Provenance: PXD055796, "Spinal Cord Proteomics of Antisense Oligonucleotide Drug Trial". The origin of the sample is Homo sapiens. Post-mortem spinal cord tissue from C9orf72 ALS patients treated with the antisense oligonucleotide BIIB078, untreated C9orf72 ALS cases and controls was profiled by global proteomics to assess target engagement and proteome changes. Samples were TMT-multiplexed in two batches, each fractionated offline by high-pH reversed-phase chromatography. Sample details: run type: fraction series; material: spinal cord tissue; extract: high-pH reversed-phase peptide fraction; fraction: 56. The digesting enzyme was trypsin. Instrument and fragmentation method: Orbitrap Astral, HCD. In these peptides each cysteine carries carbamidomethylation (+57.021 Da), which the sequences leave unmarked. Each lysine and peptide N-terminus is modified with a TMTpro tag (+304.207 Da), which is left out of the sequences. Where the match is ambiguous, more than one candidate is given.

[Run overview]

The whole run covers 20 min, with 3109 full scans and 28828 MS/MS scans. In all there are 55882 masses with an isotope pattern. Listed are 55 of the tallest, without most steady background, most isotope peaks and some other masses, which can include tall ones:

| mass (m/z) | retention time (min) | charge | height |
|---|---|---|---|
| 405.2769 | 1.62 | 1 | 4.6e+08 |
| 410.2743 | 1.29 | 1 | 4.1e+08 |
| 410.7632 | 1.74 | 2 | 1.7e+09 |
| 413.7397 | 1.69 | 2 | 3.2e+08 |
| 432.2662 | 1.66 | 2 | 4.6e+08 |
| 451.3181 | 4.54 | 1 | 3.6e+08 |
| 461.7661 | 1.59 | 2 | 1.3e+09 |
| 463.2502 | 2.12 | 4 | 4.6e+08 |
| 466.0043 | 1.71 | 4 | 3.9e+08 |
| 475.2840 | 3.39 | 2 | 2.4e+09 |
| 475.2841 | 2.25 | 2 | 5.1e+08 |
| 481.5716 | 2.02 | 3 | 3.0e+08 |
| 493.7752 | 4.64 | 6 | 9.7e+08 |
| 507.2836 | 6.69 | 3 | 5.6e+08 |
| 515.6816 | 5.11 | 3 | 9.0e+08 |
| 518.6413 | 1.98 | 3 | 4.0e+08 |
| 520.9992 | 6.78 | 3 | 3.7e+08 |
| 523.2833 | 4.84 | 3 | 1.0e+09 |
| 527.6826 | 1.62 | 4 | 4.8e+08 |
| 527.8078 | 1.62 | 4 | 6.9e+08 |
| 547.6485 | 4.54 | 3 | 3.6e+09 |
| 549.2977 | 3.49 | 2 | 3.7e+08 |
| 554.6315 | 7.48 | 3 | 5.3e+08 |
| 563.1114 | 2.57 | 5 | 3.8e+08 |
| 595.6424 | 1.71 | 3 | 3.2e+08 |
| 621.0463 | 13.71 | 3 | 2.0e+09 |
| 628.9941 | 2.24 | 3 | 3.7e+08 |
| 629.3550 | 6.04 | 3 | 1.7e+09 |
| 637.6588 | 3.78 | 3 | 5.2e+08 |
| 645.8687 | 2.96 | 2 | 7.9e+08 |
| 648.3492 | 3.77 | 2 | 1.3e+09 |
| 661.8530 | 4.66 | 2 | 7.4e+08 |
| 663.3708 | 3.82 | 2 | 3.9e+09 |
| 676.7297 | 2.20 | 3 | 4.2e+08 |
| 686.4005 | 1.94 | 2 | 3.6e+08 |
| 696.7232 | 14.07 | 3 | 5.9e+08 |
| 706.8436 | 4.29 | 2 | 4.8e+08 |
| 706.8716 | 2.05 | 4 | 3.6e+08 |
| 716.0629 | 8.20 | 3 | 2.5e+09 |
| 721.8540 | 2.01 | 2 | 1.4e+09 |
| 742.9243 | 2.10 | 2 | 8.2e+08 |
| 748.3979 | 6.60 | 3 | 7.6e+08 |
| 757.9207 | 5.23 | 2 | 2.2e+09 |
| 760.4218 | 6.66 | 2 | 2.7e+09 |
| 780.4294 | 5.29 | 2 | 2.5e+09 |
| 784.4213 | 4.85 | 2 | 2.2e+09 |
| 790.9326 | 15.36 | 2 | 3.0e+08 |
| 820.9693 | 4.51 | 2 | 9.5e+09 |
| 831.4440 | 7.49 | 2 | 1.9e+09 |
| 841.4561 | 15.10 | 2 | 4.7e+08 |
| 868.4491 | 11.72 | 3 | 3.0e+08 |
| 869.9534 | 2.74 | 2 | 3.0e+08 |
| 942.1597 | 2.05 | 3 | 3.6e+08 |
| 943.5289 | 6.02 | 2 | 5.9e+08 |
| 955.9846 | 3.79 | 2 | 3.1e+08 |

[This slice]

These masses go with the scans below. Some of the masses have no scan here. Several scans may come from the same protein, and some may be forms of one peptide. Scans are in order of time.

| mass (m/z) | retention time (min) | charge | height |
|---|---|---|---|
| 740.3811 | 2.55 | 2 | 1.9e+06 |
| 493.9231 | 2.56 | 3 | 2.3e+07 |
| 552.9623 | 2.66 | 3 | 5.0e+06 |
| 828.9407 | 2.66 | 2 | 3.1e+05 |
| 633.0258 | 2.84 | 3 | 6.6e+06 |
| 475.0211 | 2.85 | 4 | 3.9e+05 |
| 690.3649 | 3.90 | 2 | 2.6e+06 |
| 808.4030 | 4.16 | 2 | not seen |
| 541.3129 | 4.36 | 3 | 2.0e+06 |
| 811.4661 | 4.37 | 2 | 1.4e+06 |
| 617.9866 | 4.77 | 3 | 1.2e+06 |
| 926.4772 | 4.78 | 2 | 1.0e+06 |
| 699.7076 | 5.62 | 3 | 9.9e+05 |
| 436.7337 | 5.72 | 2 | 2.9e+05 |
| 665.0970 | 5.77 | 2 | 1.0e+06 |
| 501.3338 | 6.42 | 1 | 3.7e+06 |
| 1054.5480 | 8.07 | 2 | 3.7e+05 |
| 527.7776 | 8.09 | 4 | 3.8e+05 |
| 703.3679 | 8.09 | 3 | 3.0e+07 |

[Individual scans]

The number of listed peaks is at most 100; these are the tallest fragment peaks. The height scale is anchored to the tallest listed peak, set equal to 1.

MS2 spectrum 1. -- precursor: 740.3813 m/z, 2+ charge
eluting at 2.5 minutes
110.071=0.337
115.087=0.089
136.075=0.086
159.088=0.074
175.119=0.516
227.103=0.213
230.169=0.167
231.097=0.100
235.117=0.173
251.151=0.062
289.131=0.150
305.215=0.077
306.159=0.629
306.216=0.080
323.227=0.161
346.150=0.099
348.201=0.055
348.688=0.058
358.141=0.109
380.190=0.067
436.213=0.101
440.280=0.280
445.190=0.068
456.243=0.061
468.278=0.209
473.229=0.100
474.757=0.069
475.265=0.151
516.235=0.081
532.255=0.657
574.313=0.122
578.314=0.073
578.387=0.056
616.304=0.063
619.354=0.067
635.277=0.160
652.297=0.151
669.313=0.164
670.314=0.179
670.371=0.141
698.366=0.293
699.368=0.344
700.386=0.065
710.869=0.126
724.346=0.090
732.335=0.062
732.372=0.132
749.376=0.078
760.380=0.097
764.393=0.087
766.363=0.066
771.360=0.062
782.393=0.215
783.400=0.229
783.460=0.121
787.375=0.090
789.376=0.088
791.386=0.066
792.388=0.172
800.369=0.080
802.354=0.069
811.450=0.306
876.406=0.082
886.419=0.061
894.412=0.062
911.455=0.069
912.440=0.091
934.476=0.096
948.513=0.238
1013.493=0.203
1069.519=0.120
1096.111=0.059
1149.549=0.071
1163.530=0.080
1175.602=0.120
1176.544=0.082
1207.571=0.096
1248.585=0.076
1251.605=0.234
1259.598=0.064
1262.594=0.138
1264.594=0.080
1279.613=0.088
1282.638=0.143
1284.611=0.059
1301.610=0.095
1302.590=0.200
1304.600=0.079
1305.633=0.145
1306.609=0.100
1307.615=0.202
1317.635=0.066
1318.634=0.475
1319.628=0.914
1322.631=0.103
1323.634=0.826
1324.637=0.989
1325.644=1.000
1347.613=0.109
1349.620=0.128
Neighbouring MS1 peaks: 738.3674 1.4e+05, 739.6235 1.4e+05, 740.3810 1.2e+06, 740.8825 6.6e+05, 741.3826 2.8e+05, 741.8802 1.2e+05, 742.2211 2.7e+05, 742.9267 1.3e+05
Peak identities:
- y1 +R, 175.119
- y2 +M, 306.159
- y4 +PE, 532.255
- y5 +H, 669.313
- y6 +I, 782.393
- b1 +Y, 468.278
- b3 +TE, 698.366
- b4 +I, 811.450
- b5 +H, 948.513
- b5 2+, 474.757
- b8 +PEM, 1305.633
- y2-NH3, 289.131
- y6-H2O, 764.393
- y7-NH3, 894.412
- a1, 440.280
- a3, 670.371
- a4, 783.460
- IHP internal, 348.201
- PEM internal, 358.141
- EIH internal, 380.190
- imm. H, 110.071
- imm. Y, 136.075
- tag ion, 305.215
Candidate: YTEIHPEMR (confidence 99%)
From: ADP-ribosyl cyclase/cyclic ADP-ribose hydrolase 1 (CD38, P28907)

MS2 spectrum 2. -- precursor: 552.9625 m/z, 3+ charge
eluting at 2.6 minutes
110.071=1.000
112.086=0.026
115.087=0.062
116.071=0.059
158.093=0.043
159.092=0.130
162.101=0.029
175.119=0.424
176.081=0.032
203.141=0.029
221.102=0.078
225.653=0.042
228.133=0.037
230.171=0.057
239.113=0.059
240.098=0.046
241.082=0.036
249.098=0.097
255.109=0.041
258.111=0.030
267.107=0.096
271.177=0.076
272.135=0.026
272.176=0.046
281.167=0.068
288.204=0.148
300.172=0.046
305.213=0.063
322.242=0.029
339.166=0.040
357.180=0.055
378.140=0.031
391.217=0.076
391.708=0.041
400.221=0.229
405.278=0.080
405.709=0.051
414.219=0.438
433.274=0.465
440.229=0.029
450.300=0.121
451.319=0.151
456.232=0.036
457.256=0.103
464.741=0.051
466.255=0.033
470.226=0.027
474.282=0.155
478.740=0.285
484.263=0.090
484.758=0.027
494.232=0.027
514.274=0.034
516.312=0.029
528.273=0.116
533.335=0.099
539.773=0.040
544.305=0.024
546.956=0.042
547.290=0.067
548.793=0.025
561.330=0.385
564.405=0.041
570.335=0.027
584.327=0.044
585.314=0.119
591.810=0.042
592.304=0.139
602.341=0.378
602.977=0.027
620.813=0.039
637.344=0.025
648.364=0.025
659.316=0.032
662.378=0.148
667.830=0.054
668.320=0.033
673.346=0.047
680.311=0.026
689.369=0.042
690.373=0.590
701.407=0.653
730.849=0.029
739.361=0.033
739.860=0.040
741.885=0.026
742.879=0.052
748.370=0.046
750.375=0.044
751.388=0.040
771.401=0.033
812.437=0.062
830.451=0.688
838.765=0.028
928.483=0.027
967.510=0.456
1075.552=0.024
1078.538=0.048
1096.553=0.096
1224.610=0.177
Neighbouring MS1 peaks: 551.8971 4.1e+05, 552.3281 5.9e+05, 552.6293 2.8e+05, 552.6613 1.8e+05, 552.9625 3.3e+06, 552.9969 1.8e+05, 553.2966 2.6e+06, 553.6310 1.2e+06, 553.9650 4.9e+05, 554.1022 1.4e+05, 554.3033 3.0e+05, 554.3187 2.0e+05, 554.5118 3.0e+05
Peak identities:
- y1 +R, 175.119
- y2 +L, 288.204
- y3 +W, 474.282
- y4 +Q, 602.341
- y5 +V, 701.407
- y6 +E, 830.451
- y7 +H, 967.510
- y7 2+, 484.263
- y8 +E, 1096.553
- y9 +Q, 1224.610
- b1 +Q, 433.274
- b2 +Q, 561.330
- b3 +E, 690.373
- b4 2+ +H, 414.219
- b5 2+ +E, 478.740
- b6 2+ +V, 528.273
- b7 2+ +Q, 592.304
- b9 2+ +WL, 741.885
- y1-NH3, 158.093
- y2-NH3, 271.177
- y3-NH3, 457.256
- y4-H2O, 584.327
- y4-NH3, 585.314
- y6-H2O, 812.437
- y8-H2O, 1078.538
- y8-H2O 2+, 539.773
- b2-NH3, 544.305
- b3-NH3, 673.346
- b4-NH3 2+, 405.709
- b5-NH3 2+, 470.226
- a1, 405.278
- a2, 533.335
- a3, 662.378
- parent-H2O 3+, 546.956
- parent-NH3 3+, 547.290
- VQ internal, 228.133
- EH-CO internal, 239.113
- EH-H2O internal, 249.098
- EH internal, 267.107
- WL-CO internal, 272.176
- WL internal, 300.172
- HEVQ internal, 494.232
- imm. H, 110.071
- imm. R-NH3, 112.086
- imm. W, 159.092
- tag ion, 305.213
Candidate: QQEHEVQWLR (confidence 99%)
From: TNF receptor-associated factor 2 (TRAF2, Q12933)

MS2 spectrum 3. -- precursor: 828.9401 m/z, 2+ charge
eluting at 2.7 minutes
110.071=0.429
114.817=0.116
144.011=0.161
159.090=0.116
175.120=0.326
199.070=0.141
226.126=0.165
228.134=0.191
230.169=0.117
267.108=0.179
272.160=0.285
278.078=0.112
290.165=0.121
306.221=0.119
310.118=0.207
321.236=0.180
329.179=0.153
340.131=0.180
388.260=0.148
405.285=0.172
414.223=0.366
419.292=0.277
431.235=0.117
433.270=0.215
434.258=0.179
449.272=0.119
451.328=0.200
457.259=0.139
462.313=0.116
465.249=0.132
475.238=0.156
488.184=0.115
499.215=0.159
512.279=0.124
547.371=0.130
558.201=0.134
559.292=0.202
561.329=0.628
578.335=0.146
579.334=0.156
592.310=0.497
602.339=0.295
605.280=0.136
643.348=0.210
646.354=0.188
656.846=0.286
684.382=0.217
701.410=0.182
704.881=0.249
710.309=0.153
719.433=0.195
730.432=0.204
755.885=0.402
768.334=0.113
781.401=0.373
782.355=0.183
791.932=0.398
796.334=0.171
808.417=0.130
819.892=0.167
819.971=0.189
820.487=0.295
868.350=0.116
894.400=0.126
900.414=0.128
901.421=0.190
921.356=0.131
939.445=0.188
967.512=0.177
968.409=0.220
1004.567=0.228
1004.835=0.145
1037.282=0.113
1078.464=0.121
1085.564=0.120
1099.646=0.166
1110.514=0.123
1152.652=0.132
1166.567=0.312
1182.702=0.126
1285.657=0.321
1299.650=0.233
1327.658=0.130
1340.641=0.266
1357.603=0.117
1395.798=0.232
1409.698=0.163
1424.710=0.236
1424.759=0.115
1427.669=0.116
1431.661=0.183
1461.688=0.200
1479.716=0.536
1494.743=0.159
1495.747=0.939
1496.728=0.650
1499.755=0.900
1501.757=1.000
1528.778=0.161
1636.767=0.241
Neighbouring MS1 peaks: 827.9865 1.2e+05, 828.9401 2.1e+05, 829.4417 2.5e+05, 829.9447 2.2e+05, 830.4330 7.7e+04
Same neutral mass as scan 2, at another charge and at about the same time. Recurring here: that scan's b1, b2, b7 2+, y1, y4, y5 and y7.
Peak identities:
- y1 +R, 175.120
- y4 +QWL, 602.339
- y5 +V, 701.410
- y7 +HE, 967.512
- b1 +Q, 433.270
- b2 +Q, 561.329
- b7 2+, 592.310
- y3-NH3, 457.259
- y5-NH3, 684.382
- b5-NH3, 939.445
- b7-NH3, 1166.567
- a1, 405.285
- imm. H, 110.071
- imm. W, 159.090
Candidate: QQEHEVQWLR (confidence 99%)
From: TNF receptor-associated factor 2 (TRAF2, Q12933)

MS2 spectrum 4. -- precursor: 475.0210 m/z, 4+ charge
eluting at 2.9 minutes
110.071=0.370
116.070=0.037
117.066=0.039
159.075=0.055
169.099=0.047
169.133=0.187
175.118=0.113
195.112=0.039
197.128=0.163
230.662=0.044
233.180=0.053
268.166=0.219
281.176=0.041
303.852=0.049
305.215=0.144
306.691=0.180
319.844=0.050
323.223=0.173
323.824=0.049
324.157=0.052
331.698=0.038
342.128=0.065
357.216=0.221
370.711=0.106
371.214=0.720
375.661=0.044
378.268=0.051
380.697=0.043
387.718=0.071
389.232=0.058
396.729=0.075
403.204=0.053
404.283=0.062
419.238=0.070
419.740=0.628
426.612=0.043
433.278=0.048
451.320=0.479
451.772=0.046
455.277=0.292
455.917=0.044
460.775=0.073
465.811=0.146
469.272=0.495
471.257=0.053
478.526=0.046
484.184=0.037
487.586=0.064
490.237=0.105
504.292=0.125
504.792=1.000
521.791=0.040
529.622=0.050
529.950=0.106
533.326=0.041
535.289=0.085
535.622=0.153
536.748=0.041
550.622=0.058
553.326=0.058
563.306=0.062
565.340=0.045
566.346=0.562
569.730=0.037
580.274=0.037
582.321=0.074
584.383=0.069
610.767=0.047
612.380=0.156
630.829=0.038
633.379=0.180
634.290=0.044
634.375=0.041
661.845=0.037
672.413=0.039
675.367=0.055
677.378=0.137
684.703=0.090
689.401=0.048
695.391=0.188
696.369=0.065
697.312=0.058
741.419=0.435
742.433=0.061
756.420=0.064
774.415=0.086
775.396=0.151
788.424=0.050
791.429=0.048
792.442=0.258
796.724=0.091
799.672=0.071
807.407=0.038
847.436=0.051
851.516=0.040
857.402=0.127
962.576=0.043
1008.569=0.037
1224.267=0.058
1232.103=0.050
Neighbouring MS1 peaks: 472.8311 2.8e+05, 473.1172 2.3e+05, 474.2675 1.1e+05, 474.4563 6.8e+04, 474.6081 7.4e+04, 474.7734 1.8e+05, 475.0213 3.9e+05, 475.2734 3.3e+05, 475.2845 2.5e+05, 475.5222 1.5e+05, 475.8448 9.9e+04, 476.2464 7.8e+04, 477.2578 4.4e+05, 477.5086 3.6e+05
Peak identities:
- y1 +K, 451.320
- y2 +D, 566.346
- y3 +E, 695.391
- y4 +P, 792.442
- y4 2+, 396.729
- b1 +V, 404.283
- b3 +AH, 612.380
- b3 2+, 306.691
- b4 +E, 741.419
- b4 2+, 371.214
- b5 2+ +P, 419.740
- b6 2+ +V, 469.272
- b7 +A, 1008.569
- b7 2+, 504.792
- b8 2+ +P, 553.326
- y3-H2O, 677.378
- y4-H2O 2+, 387.718
- y7-NH3 2+, 521.791
- a3, 584.383
- AP internal, 169.099
- PV-CO internal, 169.133
- PP internal, 195.112
- PV internal, 197.128
- PVA internal, 268.166
- PPE internal, 324.157
- PED internal, 342.128
- imm. H, 110.071
- tag ion, 305.215
Candidate: VAHEPVAPPEDK (confidence 99%)
From: Phosphatidate cytidylyltransferase 2 (CDS2, O95674)

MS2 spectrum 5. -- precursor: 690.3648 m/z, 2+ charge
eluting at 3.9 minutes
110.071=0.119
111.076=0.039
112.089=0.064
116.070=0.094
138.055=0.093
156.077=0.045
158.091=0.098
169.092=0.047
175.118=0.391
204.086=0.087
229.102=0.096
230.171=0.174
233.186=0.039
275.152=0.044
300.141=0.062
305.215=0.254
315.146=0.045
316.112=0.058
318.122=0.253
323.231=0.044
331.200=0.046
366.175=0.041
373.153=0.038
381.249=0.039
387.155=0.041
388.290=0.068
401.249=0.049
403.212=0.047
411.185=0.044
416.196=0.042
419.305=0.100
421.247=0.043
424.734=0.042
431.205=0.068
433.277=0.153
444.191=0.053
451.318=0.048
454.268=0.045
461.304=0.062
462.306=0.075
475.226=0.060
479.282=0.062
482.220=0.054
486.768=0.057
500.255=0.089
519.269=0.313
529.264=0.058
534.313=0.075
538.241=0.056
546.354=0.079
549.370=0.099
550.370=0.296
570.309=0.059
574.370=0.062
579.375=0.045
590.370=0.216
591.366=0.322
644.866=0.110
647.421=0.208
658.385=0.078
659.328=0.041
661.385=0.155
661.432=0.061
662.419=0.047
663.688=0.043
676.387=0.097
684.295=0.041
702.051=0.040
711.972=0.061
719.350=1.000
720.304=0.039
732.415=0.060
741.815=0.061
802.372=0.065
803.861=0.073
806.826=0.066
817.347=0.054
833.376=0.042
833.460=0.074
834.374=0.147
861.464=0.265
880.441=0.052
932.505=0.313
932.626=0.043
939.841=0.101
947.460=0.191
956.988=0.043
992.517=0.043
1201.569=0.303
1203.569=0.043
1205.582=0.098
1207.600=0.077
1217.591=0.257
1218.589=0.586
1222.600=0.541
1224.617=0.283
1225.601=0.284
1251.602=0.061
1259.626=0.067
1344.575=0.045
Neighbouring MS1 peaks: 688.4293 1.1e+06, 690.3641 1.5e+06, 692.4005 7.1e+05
Peak identities:
- y1 +R, 175.118
- y4 +ALC, 519.269
- y6 +AE, 719.350
- y7 +D, 834.374
- y8 +L, 947.460
- b1 +Q, 433.277
- b2 +L, 546.354
- b3 +D, 661.385
- b4 +A, 732.415
- b5 +E, 861.464
- b6 +A, 932.505
- y1-NH3, 158.091
- y2-NH3, 318.122
- y3-NH3, 431.205
- y7-NH3, 817.347
- DAE internal, 316.112
- tag ion, 305.215
Candidate: QLDAEALCR (confidence 99%)
From: High affinity cAMP-specific and IBMX-insensitive 3',5'-cyclic phosphodiesterase 8A (PDE8A, O60658)

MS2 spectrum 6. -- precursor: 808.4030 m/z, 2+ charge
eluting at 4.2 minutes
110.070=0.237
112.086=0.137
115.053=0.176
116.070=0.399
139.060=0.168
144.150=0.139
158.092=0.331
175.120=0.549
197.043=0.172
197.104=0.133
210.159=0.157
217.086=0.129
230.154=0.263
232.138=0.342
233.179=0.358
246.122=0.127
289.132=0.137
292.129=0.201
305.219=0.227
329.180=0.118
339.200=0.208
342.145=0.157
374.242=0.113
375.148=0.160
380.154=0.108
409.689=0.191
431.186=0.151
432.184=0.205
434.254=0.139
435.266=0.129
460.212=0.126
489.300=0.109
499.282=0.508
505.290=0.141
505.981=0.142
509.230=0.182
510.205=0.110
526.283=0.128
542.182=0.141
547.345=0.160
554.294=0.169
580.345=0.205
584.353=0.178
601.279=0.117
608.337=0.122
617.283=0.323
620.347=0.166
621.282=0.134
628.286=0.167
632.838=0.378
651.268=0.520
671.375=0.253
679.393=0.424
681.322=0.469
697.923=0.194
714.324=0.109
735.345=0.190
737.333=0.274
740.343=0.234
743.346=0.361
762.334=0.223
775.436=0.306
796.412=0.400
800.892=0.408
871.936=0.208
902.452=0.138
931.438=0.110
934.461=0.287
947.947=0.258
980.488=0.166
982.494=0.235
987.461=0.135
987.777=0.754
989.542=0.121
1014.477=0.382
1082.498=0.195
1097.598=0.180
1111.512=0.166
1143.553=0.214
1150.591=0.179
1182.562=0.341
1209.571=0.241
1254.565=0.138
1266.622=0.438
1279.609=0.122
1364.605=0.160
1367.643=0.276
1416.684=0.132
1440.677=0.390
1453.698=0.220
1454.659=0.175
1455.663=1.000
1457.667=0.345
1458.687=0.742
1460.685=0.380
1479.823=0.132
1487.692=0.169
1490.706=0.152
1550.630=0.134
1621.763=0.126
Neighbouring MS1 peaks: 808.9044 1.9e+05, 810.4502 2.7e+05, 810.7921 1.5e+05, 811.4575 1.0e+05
Peak identities:
- y1 +R, 175.120
- y2 +G, 232.138
- y9, 1111.512
- y10 +A, 1182.562
- b1 +E, 434.254
- b2 +A, 505.290
- b4 +YQ, 796.412
- b5 +W, 982.494
- y1-NH3, 158.092
- y4-NH3, 431.186
- y6-NH3, 617.283
- y8-NH3, 931.438
- b7-H2O, 1150.591
- b9-NH3, 1367.643
- imm. R-NH3, 112.086
Candidate: EAYQWSVSEGR (confidence 99%)
From: Phospholipase A-2-activating protein (PLAA, Q9Y263)

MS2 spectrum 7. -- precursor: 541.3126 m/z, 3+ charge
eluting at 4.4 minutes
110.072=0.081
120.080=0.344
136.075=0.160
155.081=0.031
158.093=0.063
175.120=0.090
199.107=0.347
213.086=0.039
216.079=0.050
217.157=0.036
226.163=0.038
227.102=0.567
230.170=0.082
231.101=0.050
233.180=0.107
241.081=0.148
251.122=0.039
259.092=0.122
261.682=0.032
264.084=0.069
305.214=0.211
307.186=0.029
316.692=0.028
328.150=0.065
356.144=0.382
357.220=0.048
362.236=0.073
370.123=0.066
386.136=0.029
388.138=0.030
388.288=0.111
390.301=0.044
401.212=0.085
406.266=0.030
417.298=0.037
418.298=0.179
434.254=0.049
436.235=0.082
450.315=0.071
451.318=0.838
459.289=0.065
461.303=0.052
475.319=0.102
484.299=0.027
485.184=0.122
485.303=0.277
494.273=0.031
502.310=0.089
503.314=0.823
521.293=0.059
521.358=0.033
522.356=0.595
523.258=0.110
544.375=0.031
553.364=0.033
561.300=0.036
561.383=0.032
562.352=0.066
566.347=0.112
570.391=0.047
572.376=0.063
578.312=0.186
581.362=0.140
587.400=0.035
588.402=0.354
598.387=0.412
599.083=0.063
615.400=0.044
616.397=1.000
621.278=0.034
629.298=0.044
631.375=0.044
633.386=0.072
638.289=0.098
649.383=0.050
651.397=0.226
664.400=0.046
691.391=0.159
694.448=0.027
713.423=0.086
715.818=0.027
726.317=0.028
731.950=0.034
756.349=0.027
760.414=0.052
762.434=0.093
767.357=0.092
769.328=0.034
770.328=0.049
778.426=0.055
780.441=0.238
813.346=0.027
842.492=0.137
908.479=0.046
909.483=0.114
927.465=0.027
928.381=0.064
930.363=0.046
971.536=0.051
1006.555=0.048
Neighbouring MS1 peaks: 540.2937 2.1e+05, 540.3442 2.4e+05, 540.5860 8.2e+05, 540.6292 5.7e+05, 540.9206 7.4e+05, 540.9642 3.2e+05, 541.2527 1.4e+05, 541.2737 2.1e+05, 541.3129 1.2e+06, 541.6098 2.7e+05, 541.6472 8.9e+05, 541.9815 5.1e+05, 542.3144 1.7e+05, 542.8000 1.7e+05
Peak identities:
- y1 +K, 451.318
- y1 2+, 226.163
- y2 +A, 522.356
- y2 2+, 261.682
- y3 +E, 651.397
- y4 +E, 780.441
- y5 +E, 909.483
- b2 +PT, 503.314
- b3 +I, 616.397
- b5 +PE, 842.492
- b6 +E, 971.536
- y3-H2O, 633.386
- y4-H2O, 762.434
- b2-H2O, 485.303
- b3-H2O, 598.387
- a2, 475.319
- a3, 588.402
- PE-CO internal, 199.107
- PE internal, 227.102
- EE-H2O internal, 241.081
- EE internal, 259.092
- PEE internal, 356.144
- PEEE internal, 485.184
- tag ion, 305.214
Candidate: PTIPEEEAK (confidence 99%)
From: Peroxiredoxin-6 (PRDX6, P30041)

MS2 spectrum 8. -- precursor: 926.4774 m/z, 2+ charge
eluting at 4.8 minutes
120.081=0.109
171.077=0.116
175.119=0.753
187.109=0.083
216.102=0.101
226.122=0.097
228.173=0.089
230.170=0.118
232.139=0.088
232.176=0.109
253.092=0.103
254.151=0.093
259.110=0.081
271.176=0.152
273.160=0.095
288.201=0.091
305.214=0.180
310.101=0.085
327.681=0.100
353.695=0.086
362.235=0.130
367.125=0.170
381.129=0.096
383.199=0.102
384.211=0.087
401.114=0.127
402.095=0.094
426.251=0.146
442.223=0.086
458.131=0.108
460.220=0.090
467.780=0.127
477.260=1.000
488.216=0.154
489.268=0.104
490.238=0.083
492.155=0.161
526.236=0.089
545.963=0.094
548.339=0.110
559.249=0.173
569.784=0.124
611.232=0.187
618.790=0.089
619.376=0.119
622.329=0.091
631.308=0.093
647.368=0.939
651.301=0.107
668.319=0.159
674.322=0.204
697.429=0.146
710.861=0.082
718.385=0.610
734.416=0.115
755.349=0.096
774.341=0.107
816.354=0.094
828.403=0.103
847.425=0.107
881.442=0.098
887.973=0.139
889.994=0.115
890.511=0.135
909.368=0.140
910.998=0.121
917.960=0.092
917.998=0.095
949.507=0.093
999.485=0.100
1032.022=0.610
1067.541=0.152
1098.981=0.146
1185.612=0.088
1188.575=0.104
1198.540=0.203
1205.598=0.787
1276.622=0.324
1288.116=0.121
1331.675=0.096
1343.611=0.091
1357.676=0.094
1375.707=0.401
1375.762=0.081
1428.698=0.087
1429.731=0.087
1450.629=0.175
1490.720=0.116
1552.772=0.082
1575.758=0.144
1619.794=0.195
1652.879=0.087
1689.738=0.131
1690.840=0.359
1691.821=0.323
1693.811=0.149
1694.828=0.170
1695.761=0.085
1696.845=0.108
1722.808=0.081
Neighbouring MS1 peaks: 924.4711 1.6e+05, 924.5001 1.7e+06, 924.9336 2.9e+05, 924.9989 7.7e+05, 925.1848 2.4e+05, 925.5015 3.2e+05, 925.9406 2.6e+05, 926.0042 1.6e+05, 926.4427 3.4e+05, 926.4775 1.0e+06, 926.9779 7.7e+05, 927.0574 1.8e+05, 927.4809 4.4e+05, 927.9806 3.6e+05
Peak identities:
- y1 +R, 175.119
- y2 +G, 232.139
- y7, 718.385
- y8 +E, 847.425
- y12, 1276.622
- y13 +V, 1375.707
- y14 +D, 1490.720
- b1 +G, 362.235
- b2 +D, 477.260
- b4 +VA, 647.368
- b9, 1205.598
- y13-H2O, 1357.676
- b9-NH3, 1188.575
- a3, 548.339
- a4, 619.376
- parent-NH3 2+, 917.960
- PNFE internal, 488.216
- PNFEA internal, 559.249
- imm. F, 120.081
- tag ion, 305.214
Candidate: GDVAPNFEANTTVGR (confidence 99%)
From: Peroxiredoxin-6 (PRDX6, P30041)

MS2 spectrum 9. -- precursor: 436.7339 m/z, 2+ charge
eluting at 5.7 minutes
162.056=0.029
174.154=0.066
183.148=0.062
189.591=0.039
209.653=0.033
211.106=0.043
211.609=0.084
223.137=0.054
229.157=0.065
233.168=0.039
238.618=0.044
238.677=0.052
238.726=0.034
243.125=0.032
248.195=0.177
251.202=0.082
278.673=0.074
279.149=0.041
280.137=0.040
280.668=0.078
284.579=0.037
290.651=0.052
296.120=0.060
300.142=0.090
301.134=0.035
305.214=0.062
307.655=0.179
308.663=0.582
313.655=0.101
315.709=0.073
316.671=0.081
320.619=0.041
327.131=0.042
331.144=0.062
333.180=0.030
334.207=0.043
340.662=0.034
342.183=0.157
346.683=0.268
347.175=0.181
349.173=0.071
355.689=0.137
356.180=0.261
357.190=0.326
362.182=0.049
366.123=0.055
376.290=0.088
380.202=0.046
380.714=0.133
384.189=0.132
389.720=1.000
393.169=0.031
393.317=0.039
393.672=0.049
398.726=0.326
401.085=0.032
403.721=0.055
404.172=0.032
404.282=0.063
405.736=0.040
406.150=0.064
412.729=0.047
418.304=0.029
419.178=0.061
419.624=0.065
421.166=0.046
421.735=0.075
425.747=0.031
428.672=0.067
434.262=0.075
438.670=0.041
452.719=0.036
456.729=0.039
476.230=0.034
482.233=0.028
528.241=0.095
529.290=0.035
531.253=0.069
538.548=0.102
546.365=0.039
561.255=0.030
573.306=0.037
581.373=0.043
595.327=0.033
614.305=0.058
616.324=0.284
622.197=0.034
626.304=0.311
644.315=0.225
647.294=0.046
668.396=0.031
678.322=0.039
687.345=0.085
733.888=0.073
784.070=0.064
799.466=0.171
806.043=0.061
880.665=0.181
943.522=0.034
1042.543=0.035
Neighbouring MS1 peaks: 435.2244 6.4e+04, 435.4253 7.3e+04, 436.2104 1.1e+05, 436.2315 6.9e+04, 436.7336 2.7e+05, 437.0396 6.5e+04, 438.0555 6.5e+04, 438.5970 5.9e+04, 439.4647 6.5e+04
Peak identities: none
Candidate: no reliable match

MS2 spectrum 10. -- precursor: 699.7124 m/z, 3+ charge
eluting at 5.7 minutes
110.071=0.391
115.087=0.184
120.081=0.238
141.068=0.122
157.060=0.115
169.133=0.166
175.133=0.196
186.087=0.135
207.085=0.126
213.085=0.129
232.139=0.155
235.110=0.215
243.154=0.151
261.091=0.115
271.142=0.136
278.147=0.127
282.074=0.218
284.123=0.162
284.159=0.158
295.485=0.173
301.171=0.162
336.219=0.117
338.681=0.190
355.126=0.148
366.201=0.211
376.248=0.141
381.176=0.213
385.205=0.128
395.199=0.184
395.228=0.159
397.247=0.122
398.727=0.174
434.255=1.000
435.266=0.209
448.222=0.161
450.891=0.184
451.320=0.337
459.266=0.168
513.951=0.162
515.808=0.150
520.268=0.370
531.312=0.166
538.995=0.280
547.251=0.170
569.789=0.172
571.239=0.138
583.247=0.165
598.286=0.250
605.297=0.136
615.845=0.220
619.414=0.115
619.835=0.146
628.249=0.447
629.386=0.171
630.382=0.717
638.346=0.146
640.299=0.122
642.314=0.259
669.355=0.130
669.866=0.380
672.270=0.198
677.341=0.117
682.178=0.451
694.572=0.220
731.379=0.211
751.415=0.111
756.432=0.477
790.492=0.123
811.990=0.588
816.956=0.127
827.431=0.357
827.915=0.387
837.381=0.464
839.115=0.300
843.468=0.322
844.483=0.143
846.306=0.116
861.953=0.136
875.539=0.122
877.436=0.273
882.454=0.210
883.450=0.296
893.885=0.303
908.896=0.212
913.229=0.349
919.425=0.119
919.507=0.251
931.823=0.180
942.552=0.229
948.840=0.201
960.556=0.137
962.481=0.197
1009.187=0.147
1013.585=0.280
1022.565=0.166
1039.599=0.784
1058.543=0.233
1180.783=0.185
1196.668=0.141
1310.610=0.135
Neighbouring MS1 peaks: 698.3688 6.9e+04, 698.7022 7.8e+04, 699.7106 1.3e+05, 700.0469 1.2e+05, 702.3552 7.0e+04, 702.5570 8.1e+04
Peak identities:
- y2 +GR, 232.139
- y4 +VQ, 459.266
- y7 +PSL, 756.432
- y8 +S, 843.468
- y9 +V, 942.552
- y10 +P, 1039.599
- b1 +E, 434.255
- b2 +P, 531.312
- b3 +V, 630.382
- b7, 1058.543
- y10-NH3, 1022.565
Candidate: EPVANQDPVSPSLVQGR (confidence 99%)
From: Muscarinic acetylcholine receptor M2 (CHRM2, P08172)

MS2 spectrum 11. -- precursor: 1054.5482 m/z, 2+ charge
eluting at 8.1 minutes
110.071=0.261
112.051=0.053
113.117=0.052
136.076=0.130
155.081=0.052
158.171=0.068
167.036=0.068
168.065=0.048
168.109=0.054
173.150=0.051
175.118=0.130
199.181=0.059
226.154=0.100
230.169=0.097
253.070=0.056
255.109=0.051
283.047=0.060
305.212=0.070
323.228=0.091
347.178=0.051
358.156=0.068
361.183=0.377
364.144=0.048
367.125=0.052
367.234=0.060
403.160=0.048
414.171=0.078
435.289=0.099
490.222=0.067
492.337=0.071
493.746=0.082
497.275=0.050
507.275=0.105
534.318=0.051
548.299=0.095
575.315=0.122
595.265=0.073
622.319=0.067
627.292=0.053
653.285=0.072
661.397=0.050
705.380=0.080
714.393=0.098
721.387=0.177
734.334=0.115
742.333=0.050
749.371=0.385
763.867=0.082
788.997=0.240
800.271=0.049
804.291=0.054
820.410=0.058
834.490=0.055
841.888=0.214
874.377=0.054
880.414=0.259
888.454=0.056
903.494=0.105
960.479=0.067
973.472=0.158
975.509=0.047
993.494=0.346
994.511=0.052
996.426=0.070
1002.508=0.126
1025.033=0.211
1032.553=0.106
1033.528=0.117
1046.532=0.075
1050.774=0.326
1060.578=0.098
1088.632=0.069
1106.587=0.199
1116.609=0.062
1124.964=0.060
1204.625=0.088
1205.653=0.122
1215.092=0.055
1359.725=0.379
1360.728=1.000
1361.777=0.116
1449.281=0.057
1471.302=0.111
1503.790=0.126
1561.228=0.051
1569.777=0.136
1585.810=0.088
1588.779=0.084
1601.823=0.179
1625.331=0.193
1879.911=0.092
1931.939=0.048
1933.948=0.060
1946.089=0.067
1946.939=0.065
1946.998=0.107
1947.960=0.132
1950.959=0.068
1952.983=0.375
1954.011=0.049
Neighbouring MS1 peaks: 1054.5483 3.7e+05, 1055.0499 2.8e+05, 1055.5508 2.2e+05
Peak identities:
- y1 +R, 175.118
- y3 +GE, 361.183
- y4 +E, 490.222
- y5 +Y, 653.285
- y7 +QV, 880.414
- y8 +I, 993.494
- y9 +L, 1106.587
- y10 +V, 1205.653
- y12 +PG, 1359.725
- y14 +NQ, 1601.823
- b2 +SD, 507.275
- b4 +NQ, 749.371
- b7 +PGV, 1002.508
- b15, 1933.948
- y6-H2O, 734.334
- PGVL internal, 367.234
- imm. Y, 136.076
- tag ion, 305.212
Candidate: SDNQPGVLIQVYEGER (confidence 99%)
From: Heat shock cognate 71 kDa protein (HSPA8, P11142) (or a close relative)

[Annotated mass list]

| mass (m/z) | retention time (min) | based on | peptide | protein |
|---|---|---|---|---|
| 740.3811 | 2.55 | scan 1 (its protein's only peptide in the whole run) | YTEIHPEMR | CD38 (rests on one peptide) |
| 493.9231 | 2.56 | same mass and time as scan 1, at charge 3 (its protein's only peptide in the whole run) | YTEIHPEMR | CD38 (rests on one peptide) |
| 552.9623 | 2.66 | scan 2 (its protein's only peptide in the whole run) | QQEHEVQWLR | TRAF2 (rests on one peptide) |
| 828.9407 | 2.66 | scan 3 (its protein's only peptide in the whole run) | QQEHEVQWLR | TRAF2 (rests on one peptide) |
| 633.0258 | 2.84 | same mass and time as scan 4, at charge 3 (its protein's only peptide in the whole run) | VAHEPVAPPEDK | CDS2 (rests on one peptide) |
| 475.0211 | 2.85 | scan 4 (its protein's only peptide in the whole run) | VAHEPVAPPEDK | CDS2 (rests on one peptide) |
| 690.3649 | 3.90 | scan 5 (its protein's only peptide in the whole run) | QLDAEALCR | PDE8A (rests on one peptide) |
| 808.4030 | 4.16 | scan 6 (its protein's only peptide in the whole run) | EAYQWSVSEGR | PLAA (rests on one peptide) |
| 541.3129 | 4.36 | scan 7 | PTIPEEEAK | PRDX6 |
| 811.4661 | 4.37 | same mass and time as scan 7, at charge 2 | PTIPEEEAK | PRDX6 |
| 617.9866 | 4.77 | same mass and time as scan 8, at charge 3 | GDVAPNFEANTTVGR | PRDX6 |
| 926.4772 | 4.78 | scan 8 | GDVAPNFEANTTVGR | PRDX6 |
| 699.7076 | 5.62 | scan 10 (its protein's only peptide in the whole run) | EPVANQDPVSPSLVQGR | CHRM2 (rests on one peptide) |
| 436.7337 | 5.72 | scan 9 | unknown | - |
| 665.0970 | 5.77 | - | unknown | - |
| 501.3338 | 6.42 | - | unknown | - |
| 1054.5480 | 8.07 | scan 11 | SDNQPGVLIQVYEGER | HSPA8 (or a close relative) |
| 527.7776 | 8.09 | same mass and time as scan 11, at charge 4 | SDNQPGVLIQVYEGER | HSPA8 (or a close relative) |
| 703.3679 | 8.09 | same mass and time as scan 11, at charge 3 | SDNQPGVLIQVYEGER | HSPA8 (or a close relative) |

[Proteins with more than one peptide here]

- Scans 7 and 8: 2 peptides of Peroxiredoxin-6 (PRDX6, P30041). These scans cover residues 8-22 and 191-199 of its 224 residues.